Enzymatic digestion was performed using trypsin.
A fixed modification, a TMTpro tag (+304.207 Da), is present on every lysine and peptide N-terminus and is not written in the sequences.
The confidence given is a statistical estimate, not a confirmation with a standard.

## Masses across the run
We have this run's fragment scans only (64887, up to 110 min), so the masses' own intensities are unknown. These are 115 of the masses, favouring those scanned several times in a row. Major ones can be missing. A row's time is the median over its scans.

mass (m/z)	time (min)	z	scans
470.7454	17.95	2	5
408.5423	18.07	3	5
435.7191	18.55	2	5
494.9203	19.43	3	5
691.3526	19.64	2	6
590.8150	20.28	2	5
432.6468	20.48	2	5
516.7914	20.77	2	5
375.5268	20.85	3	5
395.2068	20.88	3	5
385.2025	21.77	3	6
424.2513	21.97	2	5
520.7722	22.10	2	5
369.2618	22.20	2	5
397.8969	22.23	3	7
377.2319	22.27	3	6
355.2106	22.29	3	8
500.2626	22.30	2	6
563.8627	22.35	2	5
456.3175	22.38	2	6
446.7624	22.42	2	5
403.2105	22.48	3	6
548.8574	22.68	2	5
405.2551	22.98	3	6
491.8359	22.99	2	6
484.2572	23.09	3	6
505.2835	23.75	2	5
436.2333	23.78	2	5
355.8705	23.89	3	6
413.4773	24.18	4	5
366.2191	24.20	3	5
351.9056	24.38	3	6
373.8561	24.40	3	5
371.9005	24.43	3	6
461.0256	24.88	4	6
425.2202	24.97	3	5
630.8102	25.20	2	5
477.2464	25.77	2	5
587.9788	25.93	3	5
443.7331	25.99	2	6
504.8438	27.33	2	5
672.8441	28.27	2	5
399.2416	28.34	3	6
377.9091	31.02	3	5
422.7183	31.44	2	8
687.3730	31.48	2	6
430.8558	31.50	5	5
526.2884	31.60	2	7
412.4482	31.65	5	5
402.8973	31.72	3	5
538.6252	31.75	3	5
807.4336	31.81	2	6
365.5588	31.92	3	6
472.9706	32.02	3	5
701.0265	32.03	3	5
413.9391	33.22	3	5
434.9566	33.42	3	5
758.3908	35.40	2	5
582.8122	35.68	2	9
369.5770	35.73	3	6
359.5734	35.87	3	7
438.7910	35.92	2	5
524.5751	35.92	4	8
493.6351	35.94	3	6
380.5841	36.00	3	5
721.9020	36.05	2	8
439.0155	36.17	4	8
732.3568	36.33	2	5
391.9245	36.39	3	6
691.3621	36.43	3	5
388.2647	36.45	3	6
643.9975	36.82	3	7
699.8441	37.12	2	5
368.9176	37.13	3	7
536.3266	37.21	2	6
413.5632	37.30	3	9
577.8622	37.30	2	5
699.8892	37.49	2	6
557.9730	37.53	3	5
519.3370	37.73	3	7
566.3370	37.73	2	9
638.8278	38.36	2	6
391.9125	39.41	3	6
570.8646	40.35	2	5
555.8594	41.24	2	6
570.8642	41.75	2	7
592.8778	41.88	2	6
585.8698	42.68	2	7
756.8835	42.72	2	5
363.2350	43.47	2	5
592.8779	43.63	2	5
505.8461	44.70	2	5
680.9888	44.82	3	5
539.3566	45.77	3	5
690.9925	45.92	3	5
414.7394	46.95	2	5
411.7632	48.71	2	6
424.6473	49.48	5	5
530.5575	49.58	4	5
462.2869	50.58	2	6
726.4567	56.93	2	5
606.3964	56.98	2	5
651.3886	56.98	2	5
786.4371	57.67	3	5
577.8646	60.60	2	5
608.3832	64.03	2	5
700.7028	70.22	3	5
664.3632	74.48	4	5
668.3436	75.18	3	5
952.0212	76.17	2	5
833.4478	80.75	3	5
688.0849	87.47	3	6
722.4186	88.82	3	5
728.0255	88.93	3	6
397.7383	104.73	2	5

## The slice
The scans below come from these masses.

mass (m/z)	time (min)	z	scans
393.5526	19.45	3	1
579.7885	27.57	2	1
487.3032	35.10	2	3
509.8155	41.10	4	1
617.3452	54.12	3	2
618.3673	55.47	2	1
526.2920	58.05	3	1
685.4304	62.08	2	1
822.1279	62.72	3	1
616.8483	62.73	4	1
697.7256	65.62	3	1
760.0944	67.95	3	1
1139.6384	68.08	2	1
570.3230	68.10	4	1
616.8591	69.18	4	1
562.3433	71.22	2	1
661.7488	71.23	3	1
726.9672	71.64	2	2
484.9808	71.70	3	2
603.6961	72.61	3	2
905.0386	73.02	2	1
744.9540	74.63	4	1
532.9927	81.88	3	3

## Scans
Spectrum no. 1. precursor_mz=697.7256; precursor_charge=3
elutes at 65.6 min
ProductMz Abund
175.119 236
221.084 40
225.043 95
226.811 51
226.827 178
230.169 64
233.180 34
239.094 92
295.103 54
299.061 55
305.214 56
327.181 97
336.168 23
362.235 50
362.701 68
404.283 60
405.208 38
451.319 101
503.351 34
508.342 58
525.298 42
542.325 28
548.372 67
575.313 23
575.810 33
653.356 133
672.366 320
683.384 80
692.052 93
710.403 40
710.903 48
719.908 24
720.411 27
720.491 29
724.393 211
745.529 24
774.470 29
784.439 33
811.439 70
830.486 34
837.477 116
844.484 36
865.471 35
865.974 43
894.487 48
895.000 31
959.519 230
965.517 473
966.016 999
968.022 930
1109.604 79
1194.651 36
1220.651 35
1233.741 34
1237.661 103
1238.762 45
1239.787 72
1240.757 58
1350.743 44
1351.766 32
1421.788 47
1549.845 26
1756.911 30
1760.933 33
Top hit: GYQALQNALRPGITER
Probability: 0.99
Marked peaks:
ion	m/z
y6	672.37
y1	175.12
b4	724.39
b3	653.36
b5	837.48
y11-NH3	1237.66
prec-NH3³⁺	692.05
y10-NH3	1109.60
y7-NH3	811.44
whole tag	305.21
b1	362.24
y13-H2O²⁺	710.90
y13-NH3	1421.79
y12-NH3	1350.74
y15²⁺+i	865.97
b2	525.30
b10²⁺	710.40
y3	405.21
y15²⁺	865.47
y13²⁺+i	720.41
y14-NH3	1549.85
y13²⁺	719.91
y5	575.31

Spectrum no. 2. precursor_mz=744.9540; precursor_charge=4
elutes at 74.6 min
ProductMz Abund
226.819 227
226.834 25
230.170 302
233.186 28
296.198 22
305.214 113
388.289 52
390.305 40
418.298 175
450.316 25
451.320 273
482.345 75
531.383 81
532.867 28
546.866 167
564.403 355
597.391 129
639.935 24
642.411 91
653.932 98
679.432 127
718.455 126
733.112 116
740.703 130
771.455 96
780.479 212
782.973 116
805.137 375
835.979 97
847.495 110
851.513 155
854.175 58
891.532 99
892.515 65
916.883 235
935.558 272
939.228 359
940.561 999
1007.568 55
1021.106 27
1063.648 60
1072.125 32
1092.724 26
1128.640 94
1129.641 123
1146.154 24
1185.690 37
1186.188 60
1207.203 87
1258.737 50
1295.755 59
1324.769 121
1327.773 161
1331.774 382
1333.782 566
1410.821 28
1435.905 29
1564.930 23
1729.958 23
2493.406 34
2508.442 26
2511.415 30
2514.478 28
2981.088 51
Top hit: LLKETLEEEKATDIK
Probability: 0.99
Marked peaks:
ion	m/z
b13³⁺	805.14
y2	564.40
y1	451.32
y4	780.48
b1	418.30
b4²⁺	546.87
y5	851.51
prec-NH3⁴⁺	740.70
b5²⁺	597.39
y3	679.43
b7²⁺	718.46
b8²⁺	782.97
b11³⁺	733.11
whole tag	305.21
b9²⁺	847.50
b6²⁺	653.93
y9²⁺	835.98
y8²⁺	771.46
y6²⁺	642.41
b13²⁺	1207.20
b2	531.38
b3²⁺	482.35
y10²⁺	892.52
b10²⁺	1063.65
y12²⁺	1007.57
a1	390.31
b7	1435.91
b4	1092.72
b8	1564.93

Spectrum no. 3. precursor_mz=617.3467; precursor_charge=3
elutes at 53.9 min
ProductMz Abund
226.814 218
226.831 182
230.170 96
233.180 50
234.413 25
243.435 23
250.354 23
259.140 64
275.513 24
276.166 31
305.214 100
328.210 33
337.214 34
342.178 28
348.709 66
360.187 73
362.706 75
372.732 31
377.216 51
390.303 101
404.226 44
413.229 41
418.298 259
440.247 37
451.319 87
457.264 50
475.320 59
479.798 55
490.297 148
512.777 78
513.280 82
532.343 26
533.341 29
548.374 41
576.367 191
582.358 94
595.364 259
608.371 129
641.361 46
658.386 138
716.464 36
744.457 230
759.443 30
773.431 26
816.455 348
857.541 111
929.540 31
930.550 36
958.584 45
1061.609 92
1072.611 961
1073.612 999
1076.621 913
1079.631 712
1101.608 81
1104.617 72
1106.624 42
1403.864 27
Top hit: no peptide assigned
Some peaks fit a peptide that may have been co-isolated: IGTPALTTR, 2+, precursor 617.38. Ions: y2 276.17, y3 377.22, b2 475.32, y4 490.30, b3 576.37, y6 658.39, b5 744.46, y8 816.46, b6 857.54, b7 958.58

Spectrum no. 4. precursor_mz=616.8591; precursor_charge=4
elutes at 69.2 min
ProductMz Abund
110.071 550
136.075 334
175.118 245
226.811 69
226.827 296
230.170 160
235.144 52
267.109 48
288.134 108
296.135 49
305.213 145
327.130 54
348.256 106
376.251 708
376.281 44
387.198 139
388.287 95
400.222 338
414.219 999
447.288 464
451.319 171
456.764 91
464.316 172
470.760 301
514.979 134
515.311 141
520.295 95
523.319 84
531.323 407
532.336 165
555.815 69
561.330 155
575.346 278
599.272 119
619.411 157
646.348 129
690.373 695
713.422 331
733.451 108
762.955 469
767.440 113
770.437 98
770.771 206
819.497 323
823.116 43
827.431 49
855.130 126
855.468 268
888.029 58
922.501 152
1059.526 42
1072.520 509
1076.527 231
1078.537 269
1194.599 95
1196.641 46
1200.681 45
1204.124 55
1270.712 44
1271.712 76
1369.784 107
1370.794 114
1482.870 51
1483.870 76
Top hit: AGQEHLVAKYLDGVTVR
Probability: 0.99
Marked peaks:
ion	m/z
b5²⁺	414.22
b1	376.25
b4	690.37
H immonium	110.07
y11²⁺	762.96
y5	531.32
Y immonium	136.08
y10²⁺	713.42
y12²⁺	819.50
b6²⁺	470.76
y1	175.12
b3	561.33
y8	922.50
whole tag	305.21
b9³⁺+i	515.31
b9³⁺	514.98
y6	646.35
a1	348.26
b7²⁺	520.30
b8²⁺	555.82
y13²⁺	888.03
b5	827.43
internal EH	267.11

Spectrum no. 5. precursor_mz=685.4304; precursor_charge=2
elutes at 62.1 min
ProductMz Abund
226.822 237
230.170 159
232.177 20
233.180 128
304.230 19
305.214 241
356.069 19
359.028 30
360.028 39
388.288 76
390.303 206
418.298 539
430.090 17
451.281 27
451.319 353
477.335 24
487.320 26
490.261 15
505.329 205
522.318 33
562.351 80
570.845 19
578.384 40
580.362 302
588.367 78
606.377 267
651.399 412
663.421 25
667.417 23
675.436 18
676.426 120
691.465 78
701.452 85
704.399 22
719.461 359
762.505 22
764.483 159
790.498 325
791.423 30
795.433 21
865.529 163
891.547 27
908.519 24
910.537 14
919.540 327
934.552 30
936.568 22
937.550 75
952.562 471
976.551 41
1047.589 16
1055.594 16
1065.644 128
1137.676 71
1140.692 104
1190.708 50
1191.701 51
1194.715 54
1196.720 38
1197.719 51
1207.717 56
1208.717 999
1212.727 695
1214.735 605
Top hit: LSTLAEK
Probability: 0.99
Marked peaks:
ion	m/z
b1	418.30
y6	952.56
y3	651.40
b4	719.46
y1	451.32
b6	919.54
b5	790.50
y2	580.36
b3	606.38
whole tag	305.21
a1	390.30
b2	505.33
y5	865.53
y4	764.48
prec-H2O²⁺	676.43
b4-H2O	701.45
y2-H2O	562.35
a4	691.47
b3-H2O	588.37
a3	578.38
y6-H2O	934.55
a6	891.55
b2-H2O	487.32
a2	477.34
a5	762.51

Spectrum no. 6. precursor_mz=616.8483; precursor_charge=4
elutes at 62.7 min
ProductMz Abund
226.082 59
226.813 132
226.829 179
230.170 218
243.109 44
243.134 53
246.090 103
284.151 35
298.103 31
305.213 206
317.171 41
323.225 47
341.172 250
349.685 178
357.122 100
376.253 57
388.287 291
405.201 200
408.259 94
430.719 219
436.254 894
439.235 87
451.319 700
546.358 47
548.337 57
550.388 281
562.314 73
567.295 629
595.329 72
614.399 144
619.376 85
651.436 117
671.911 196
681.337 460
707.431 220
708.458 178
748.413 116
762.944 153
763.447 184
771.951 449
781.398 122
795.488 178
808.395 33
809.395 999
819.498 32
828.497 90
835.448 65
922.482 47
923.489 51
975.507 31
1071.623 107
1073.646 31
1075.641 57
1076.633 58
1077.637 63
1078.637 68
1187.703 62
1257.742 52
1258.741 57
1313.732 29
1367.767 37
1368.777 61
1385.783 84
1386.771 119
Top hit: MMNQIEADKSGTVK
Probability: 0.99
Marked peaks:
ion	m/z
b4	809.40
b1	436.25
y1	451.32
b2	567.30
b3	681.34
y9²⁺	771.95
y2	550.39
y8²⁺	707.43
whole tag	305.21
y7²⁺	671.91
y9-H2O²⁺+i	763.45
y4	708.46
y5	795.49
y9-H2O²⁺	762.94
y6²⁺	614.40
a4	781.40
y3	651.44
internal EADK	748.41
internal MN	246.09
a1	408.26
y10²⁺	828.50
internal ADK	619.38
b9²⁺	835.45
internal DK	548.34
internal IE	243.13
b5+i	923.49
b5	922.48
internal NQ	243.11

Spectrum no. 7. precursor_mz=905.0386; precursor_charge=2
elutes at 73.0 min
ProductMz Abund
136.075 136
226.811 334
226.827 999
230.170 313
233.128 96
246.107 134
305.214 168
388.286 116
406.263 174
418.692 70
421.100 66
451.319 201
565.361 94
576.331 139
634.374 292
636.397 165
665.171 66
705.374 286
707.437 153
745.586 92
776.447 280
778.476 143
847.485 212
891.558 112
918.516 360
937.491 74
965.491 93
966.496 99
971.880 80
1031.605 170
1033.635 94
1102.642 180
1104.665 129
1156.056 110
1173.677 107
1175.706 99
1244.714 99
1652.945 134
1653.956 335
Top hit: TLDAAAALAAANK
Probability: 0.99
Marked peaks:
ion	m/z
b7	918.52
b3	634.37
b5	776.45
b6	847.49
y1	451.32
b9	1102.64
b1	406.26
b8	1031.61
whole tag	305.21
y3	636.40
y4	707.44
y5	778.48
y9	1104.67
y6	891.56
b10	1173.68
b11	1244.71
y10	1175.71
y2	565.36
y8	1033.64

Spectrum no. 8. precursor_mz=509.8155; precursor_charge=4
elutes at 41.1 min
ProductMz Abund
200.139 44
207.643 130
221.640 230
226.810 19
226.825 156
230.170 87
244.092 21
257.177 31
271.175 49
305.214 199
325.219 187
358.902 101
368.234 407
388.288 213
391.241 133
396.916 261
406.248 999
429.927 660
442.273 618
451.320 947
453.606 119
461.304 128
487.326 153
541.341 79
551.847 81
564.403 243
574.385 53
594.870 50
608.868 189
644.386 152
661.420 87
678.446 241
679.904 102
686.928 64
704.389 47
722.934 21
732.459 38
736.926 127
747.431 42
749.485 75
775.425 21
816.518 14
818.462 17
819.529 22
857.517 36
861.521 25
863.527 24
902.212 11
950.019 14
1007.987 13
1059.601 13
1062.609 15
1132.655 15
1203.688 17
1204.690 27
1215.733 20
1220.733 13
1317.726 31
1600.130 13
Top hit: HVKENAANIK
Probability: 0.99
Marked peaks:
ion	m/z
b5³⁺	406.25
y1	451.32
b6³⁺	429.93
b1	442.27
b4³⁺	368.23
y2	564.40
y3	678.45
b1²⁺	221.64
whole tag	305.21
b5²⁺	608.87
b3³⁺	325.22
b3²⁺	487.33
b6²⁺	644.39
b8²⁺	736.93
b7³⁺	453.61
b7²⁺	679.90
y3-NH3	661.42
b4²⁺	551.85
b2	541.34
y4	749.49
b2²⁺	271.18
internal KENA	747.43
y4-NH3	732.46
internal EN	244.09

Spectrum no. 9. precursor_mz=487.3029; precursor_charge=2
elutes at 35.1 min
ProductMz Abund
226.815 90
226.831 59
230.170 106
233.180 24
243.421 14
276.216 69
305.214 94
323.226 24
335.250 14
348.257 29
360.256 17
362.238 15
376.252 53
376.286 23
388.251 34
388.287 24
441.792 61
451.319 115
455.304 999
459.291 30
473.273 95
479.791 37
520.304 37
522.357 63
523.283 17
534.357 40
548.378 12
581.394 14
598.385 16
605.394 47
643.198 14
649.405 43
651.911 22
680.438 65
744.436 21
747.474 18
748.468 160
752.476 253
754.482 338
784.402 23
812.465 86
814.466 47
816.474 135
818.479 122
Top hit: none found

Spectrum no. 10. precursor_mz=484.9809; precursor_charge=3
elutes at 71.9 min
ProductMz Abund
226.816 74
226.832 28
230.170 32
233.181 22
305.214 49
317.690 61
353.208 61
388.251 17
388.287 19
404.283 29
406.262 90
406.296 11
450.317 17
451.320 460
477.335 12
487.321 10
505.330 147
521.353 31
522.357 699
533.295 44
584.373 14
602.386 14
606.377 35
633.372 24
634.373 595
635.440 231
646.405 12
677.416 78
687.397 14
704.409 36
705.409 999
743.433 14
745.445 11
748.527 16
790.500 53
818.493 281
Top hit: TVEAILAK
Probability: 0.99
Marked peaks:
ion	m/z
b4	705.41
y2	522.36
b3	634.37
y1	451.32
b5	818.49
y3	635.44
b2	505.33
b1	406.26
a4	677.42
a5	790.50
whole tag	305.21
a3	606.38
y4	748.53
b4-H2O	687.40
a2	477.34
b2-H2O	487.32

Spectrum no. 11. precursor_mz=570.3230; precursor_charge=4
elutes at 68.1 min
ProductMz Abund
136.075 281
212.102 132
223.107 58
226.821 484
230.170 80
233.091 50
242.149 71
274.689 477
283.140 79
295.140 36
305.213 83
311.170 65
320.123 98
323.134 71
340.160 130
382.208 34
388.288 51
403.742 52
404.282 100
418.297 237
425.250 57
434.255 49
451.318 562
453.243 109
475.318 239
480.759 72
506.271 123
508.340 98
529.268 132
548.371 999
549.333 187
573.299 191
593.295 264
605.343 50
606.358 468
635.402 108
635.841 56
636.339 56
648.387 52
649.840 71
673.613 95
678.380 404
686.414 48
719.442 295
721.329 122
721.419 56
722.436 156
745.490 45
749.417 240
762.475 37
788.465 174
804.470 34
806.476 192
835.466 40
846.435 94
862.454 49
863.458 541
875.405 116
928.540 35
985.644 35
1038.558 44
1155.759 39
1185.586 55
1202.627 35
Top hit: LMEANPNAGIIQSSPK
Probability: 0.99
Marked peaks:
ion	m/z
y2	548.37
y1	451.32
b5	863.46
y2²⁺	274.69
b3	678.38
b4	749.42
b1	418.30
b2	549.33
y4	722.44
internal NP	212.10
internal PNAG	340.16
internal PNAGI	453.24
y3	635.40
b5-NH3	846.44
whole tag	305.21
internal ANP	283.14
internal IQ	242.15
a4	721.42
b9-NH3	1185.59
a5	835.47

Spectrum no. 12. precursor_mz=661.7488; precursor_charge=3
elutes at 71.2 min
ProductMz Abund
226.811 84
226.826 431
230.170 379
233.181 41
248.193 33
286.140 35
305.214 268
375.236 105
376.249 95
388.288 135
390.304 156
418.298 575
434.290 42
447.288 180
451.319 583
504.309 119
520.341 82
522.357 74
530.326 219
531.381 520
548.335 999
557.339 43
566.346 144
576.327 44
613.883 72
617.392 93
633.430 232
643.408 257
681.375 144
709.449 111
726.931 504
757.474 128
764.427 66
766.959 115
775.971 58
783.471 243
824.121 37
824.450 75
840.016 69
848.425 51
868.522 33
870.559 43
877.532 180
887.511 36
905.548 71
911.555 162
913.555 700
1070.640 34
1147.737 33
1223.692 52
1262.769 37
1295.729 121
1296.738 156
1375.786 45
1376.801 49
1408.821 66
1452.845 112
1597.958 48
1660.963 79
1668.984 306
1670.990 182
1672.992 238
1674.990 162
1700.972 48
Top hit: ILPELKDDK
Probability: 0.99
Marked peaks:
ion	m/z
y2-H2O	548.34
y1	451.32
b1	418.30
b2	531.38
y7²⁺	726.93
whole tag	305.21
y8²⁺	783.47
a1	390.30
y2	566.35
y3	681.38
b4	757.47
b8²⁺	766.96
y7	1452.85
b7²⁺	709.45
y5²⁺	613.88
y4²⁺	557.34
b5	870.56
y1-NH3	434.29
internal PELKD	887.51

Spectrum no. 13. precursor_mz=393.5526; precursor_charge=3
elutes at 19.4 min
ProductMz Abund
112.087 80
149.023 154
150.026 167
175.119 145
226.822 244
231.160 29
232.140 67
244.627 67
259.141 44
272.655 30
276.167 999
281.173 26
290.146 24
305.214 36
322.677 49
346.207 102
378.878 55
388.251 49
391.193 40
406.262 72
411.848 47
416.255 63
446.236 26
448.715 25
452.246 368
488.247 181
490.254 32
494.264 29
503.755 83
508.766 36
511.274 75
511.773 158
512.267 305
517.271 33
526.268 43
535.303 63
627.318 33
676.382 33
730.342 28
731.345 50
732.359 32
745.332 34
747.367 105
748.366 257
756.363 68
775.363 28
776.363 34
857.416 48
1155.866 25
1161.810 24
Top hit: TERPDTR
Probability: 0.99
Marked peaks:
ion	m/z
y2	276.17
b5²⁺	452.25
y4	488.25
y1	175.12
b3²⁺	346.21
R-NH3 immonium	112.09
b1	406.26
y6-NH3	756.36
y4²⁺	244.63
b2	535.30
y5²⁺	322.68
y2-NH3	259.14
y3	391.19
whole tag	305.21
y5-NH3	627.32

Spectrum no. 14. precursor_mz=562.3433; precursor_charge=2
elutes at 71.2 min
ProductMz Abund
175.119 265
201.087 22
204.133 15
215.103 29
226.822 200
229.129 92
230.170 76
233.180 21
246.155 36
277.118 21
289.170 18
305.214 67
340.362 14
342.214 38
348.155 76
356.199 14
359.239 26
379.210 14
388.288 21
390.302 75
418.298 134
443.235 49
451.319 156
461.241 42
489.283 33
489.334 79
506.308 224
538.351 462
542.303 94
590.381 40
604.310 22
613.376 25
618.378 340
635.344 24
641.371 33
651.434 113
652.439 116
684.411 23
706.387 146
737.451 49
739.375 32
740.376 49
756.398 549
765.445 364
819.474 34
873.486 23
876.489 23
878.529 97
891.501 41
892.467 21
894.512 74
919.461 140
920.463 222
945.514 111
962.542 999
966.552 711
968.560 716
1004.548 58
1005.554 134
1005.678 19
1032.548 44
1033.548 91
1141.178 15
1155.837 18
Top hit: IAEFIAR
Probability: 0.99
Marked peaks:
ion	m/z
b4	765.45
b3	618.38
y1	175.12
y4	506.31
y6	706.39
b1	418.30
b5	878.53
y2-NH3	229.13
b2	489.33
internal AEF	348.16
a1	390.30
whole tag	305.21
a4	737.45
internal AEFI	461.24
a3	590.38
y3-NH3	342.21
y2	246.16
y4-NH3	489.28
y3	359.24
y5	635.34

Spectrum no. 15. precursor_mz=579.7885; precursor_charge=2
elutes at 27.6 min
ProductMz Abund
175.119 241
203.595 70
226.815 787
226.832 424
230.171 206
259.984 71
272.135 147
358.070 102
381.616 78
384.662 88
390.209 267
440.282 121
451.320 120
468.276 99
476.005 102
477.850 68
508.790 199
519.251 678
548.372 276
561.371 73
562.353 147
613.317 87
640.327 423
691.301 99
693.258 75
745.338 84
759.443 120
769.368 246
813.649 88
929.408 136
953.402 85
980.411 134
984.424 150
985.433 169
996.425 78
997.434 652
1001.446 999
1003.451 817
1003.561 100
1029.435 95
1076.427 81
Top hit: YGDETNR
Probability: 0.80
Marked peaks:
ion	m/z
y4	519.25
b3	640.33
y3	390.21
b4	769.37
y1	175.12
y2-NH3	272.14
a1	440.28
b1	468.28
y6	691.30

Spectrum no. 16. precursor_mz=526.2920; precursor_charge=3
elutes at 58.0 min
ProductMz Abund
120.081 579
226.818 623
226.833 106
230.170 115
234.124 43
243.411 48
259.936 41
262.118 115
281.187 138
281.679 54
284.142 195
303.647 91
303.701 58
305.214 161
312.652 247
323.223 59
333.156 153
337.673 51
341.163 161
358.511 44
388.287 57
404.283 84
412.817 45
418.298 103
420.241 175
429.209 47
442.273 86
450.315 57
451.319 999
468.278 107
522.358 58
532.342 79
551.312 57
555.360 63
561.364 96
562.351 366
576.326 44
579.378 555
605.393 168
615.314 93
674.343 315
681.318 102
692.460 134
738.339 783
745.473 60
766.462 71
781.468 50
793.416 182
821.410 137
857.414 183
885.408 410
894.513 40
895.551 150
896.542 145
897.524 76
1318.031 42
Top hit: DM[Oxidation]GGGFLQK
Probability: 0.99
Marked peaks:
ion	m/z
y1	451.32
b5	738.34
F immonium	120.08
y2	579.38
b6	885.41
y2-NH3	562.35
b5-CH4SO	674.34
a6	857.41
b1	420.24
whole tag	305.21
b6-CH4SO	821.41
y3	692.46
internal GGF	262.12
b4	681.32
y2-H2O	561.36
y2-NH3²⁺	281.68

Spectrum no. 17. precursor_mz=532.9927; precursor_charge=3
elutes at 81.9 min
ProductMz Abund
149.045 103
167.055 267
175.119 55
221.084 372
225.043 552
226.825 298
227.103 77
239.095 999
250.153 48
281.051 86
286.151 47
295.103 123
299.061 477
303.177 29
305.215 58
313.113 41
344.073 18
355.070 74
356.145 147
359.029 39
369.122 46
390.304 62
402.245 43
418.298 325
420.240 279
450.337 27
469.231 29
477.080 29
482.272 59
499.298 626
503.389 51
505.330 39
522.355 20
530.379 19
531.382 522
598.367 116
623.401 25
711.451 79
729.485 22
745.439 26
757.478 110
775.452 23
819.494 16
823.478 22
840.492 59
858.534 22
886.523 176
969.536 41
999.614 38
Top hit: LIPEELVPVQR
Probability: 0.99
Marked peaks:
ion	m/z
y4	499.30
b2	531.38
b1	418.30
b5	886.52
internal PEE	356.15
y5	598.37
b4	757.48
y6	711.45
a1	390.30
y4-NH3	482.27
y7	840.49
whole tag	305.22
y1	175.12
a2	503.39
y4²⁺	250.15
y2-NH3	286.15
y3	402.25
y8	969.54
internal IPEE	469.23
y2	303.18
a4	729.49

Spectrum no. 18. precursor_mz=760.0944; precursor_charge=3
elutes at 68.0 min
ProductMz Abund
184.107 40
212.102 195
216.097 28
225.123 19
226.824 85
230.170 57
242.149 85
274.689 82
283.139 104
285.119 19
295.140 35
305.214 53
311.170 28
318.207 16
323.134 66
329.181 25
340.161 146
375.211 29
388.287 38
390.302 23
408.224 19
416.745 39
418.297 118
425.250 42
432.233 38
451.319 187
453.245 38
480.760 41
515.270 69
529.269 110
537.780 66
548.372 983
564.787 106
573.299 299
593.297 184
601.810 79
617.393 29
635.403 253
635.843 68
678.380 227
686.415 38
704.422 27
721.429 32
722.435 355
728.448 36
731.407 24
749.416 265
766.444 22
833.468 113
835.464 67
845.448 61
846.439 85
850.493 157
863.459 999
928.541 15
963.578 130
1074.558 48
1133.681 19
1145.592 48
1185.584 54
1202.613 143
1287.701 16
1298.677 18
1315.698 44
The same neutral mass as scan 11, at another charge and at about the same time. Recurring here: that scan's b3, b4, b5, y1, y2, y2²⁺, y3 and y4.
Top hit: LMEANPNAGIIQSSPK
Probability: 0.99
Marked peaks:
ion	m/z
b5	863.46
y2	548.37
y4	722.44
b4	749.42
y3	635.40
b3	678.38
internal NP	212.10
y1	451.32
y5	850.49
internal PNAG	340.16
b9	1202.61
y6	963.58
b1	418.30
y5-NH3	833.47
internal ANP	283.14
internal IQ	242.15
b5-NH3	846.44
y2²⁺	274.69
a5	835.46
b5-H2O	845.45
b9-NH3	1185.58
whole tag	305.21
b7	1074.56
b8	1145.59
b10	1315.70
internal NP-CO	184.11
y5-H2O²⁺	416.75
internal PNAGI	453.25
y3-H2O	617.39
internal IQS-H2O	311.17
internal QS	216.10
y4-H2O	704.42
internal IQS	329.18
b4-H2O	731.41
a1	390.30
y8	1133.68
b10-NH3	1298.68
y3²⁺	318.21
a10	1287.70

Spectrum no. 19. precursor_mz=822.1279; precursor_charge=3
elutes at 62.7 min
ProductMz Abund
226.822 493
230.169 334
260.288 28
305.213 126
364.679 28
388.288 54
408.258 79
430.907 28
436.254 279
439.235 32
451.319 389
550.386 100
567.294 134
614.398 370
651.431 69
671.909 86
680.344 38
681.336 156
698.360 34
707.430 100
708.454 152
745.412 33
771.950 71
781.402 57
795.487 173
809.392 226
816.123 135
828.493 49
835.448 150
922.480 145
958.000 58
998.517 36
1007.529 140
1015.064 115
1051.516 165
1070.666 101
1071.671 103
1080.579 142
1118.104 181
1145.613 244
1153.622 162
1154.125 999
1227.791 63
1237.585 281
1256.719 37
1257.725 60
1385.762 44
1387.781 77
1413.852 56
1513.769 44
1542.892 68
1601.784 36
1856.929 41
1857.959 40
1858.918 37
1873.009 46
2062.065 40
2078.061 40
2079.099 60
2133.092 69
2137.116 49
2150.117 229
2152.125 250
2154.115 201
Same neutral mass as scan 6, at another charge and at about the same time. Recurring here: that scan's y3, y4, y5, y6²⁺, y7²⁺, y8²⁺, y9²⁺ and y10²⁺.
Top hit: MMNQIEADKSGTVK
Probability: 0.99
Marked peaks:
ion	m/z
y1	451.32
y6²⁺	614.40
b8	1237.59
b1	436.25
b4	809.39
y5	795.49
b6	1051.52
b3	681.34
y4	708.45
b9²⁺	835.45
b5	922.48
b13²⁺	1007.53
prec-H2O³⁺	816.12
b2	567.29
whole tag	305.21
y13²⁺	1015.06
y2	550.39
y8²⁺	707.43
y7²⁺	671.91
a1	408.26
y9²⁺	771.95
y3	651.43
y9	1542.89
y6	1227.79
b12²⁺	958.00
a4	781.40
y8	1413.85
y10²⁺	828.49
b13-H2O²⁺	998.52

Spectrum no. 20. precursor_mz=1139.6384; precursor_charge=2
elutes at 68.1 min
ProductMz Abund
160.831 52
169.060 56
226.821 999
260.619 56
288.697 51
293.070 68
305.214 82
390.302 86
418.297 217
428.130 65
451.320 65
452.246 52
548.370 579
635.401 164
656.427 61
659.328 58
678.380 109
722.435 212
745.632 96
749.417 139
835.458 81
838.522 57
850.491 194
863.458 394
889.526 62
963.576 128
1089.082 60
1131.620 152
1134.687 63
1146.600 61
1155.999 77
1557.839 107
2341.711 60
Same neutral mass as scan 11, at another charge and at about the same time. Recurring here: that scan's b1, b3, b4, b5, y1, y2, y3 and y4.
Top hit: LMEANPNAGIIQSSPK
Probability: 0.99
Marked peaks:
ion	m/z
y2	548.37
b5	863.46
b1	418.30
y4	722.44
y5	850.49
y3	635.40
b4	749.42
y6	963.58
b3	678.38
a1	390.30
whole tag	305.21
a5	835.46
y1	451.32

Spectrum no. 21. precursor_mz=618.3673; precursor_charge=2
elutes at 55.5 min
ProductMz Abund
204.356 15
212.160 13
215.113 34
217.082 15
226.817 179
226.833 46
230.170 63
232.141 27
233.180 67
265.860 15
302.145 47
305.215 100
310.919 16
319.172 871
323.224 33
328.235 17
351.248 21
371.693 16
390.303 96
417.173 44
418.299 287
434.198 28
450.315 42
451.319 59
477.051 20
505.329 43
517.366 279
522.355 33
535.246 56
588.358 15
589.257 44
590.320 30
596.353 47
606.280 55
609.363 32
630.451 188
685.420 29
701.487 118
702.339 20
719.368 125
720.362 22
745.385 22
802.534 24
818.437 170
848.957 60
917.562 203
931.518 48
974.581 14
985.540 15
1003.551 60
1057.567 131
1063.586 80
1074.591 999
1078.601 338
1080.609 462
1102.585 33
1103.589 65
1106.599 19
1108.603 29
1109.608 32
Top hit: LVIATDSGR
Probability: 0.99
Marked peaks:
ion	m/z
y3	319.17
b1	418.30
b2	517.37
b6	917.56
b3	630.45
y8	818.44
y7	719.37
b4	701.49
whole tag	305.22
a1	390.30
y5	535.25
y6	606.28
y3-NH3	302.15
y4-NH3	417.17
y6-NH3	589.26
y2-NH3	215.11
prec-H2O²⁺	609.36
y4	434.20
y2	232.14
b5	802.53
y7-NH3	702.34
internal TD	217.08

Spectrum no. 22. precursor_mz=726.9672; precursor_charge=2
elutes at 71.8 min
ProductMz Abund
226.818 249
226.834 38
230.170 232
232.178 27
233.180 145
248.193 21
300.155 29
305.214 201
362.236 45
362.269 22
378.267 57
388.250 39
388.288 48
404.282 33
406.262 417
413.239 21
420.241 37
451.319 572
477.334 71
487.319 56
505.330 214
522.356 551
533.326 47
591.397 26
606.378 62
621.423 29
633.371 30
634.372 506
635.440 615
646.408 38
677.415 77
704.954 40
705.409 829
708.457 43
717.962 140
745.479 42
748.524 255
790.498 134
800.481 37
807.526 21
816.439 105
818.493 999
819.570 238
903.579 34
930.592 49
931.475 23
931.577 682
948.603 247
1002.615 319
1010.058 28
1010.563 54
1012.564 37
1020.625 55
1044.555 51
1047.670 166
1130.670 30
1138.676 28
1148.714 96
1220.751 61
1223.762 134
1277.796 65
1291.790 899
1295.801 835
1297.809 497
Same neutral mass as scan 10, in a different charge state and at about the same time. Shared peaks include scan 10's b2, b3, b4, b5, y1, y2, y3 and y4.
Top hit: TVEAILAK
Probability: 0.99
Marked peaks:
ion	m/z
b5	818.49
b4	705.41
b6	931.58
y3	635.44
y1	451.32
y2	522.36
b3	634.37
b1	406.26
b7	1002.62
y4	748.52
y6	948.60
b2	505.33
whole tag	305.21
y7	1047.67
prec-H2O²⁺	717.96
a5	790.50
a4	677.42
a2	477.33
a3	606.38
a1	378.27
b2-H2O	487.32
y6-H2O	930.59
b5-H2O	800.48
a6	903.58
internal VEA	300.16
internal VEAI	413.24
Probably mixed in: DIIVSGLK, 2+, precursor 726.97. Ions: b2 533.33, y3 621.42, b3 646.41, y4 708.46, b4 745.48, y5 807.53

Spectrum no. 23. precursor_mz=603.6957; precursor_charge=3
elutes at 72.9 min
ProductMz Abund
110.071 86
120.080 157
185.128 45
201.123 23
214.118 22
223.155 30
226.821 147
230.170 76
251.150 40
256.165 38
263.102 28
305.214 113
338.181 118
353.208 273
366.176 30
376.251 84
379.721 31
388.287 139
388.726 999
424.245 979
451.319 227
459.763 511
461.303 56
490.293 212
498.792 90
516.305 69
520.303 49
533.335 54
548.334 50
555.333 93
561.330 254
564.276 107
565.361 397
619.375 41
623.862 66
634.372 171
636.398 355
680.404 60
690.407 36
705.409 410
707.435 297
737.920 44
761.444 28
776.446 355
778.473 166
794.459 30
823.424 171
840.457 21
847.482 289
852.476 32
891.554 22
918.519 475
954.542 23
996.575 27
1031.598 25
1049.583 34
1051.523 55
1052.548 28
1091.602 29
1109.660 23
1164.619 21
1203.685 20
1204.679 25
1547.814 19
The same neutral mass as scan 7, at another charge and at about the same time. The peaks in common include scan 7's b7, b8, y1, y2, y3, y4, y5 and y6.
Top hit: TLDAAAALAAANK
Probability: 0.99
Marked peaks:
ion	m/z
b7	918.52
b4	705.41
y2	565.36
y3	636.40
b5	776.45
y4	707.44
b6	847.48
y1	451.32
b3	634.37
y5	778.47
whole tag	305.21
y2-NH3	548.33
y3-NH3	619.38
internal AAL	256.17
y4-NH3	690.41
y5-NH3	761.44
b8	1031.60
internal AAA	214.12
y6	891.55
Probably mixed in: ANAFDIDLHIKPEYR, 4+, precursor 603.34. Ions: y2 338.18, b2 490.29, b3 561.33, y4 564.28, b5 823.42, y5 996.58, y6 1109.66, b8 1164.62

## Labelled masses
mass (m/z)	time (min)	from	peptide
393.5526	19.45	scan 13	TERPDTR
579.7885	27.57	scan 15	YGDETNR (uncertain)
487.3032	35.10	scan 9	not assigned
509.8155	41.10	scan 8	HVKENAANIK
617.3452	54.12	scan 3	not assigned
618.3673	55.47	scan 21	LVIATDSGR
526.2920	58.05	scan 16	DM[Oxidation]GGGFLQK
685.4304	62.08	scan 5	LSTLAEK
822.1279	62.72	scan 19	MMNQIEADKSGTVK
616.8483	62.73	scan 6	MMNQIEADKSGTVK
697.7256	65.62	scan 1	GYQALQNALRPGITER
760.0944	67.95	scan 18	LMEANPNAGIIQSSPK
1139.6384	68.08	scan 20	LMEANPNAGIIQSSPK
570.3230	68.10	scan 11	LMEANPNAGIIQSSPK
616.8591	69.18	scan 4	AGQEHLVAKYLDGVTVR
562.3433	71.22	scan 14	IAEFIAR
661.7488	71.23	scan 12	ILPELKDDK
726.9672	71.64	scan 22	TVEAILAK
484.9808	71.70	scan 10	TVEAILAK
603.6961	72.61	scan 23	TLDAAAALAAANK
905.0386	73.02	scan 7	TLDAAAALAAANK
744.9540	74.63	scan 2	LLKETLEEEKATDIK
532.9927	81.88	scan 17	LIPEELVPVQR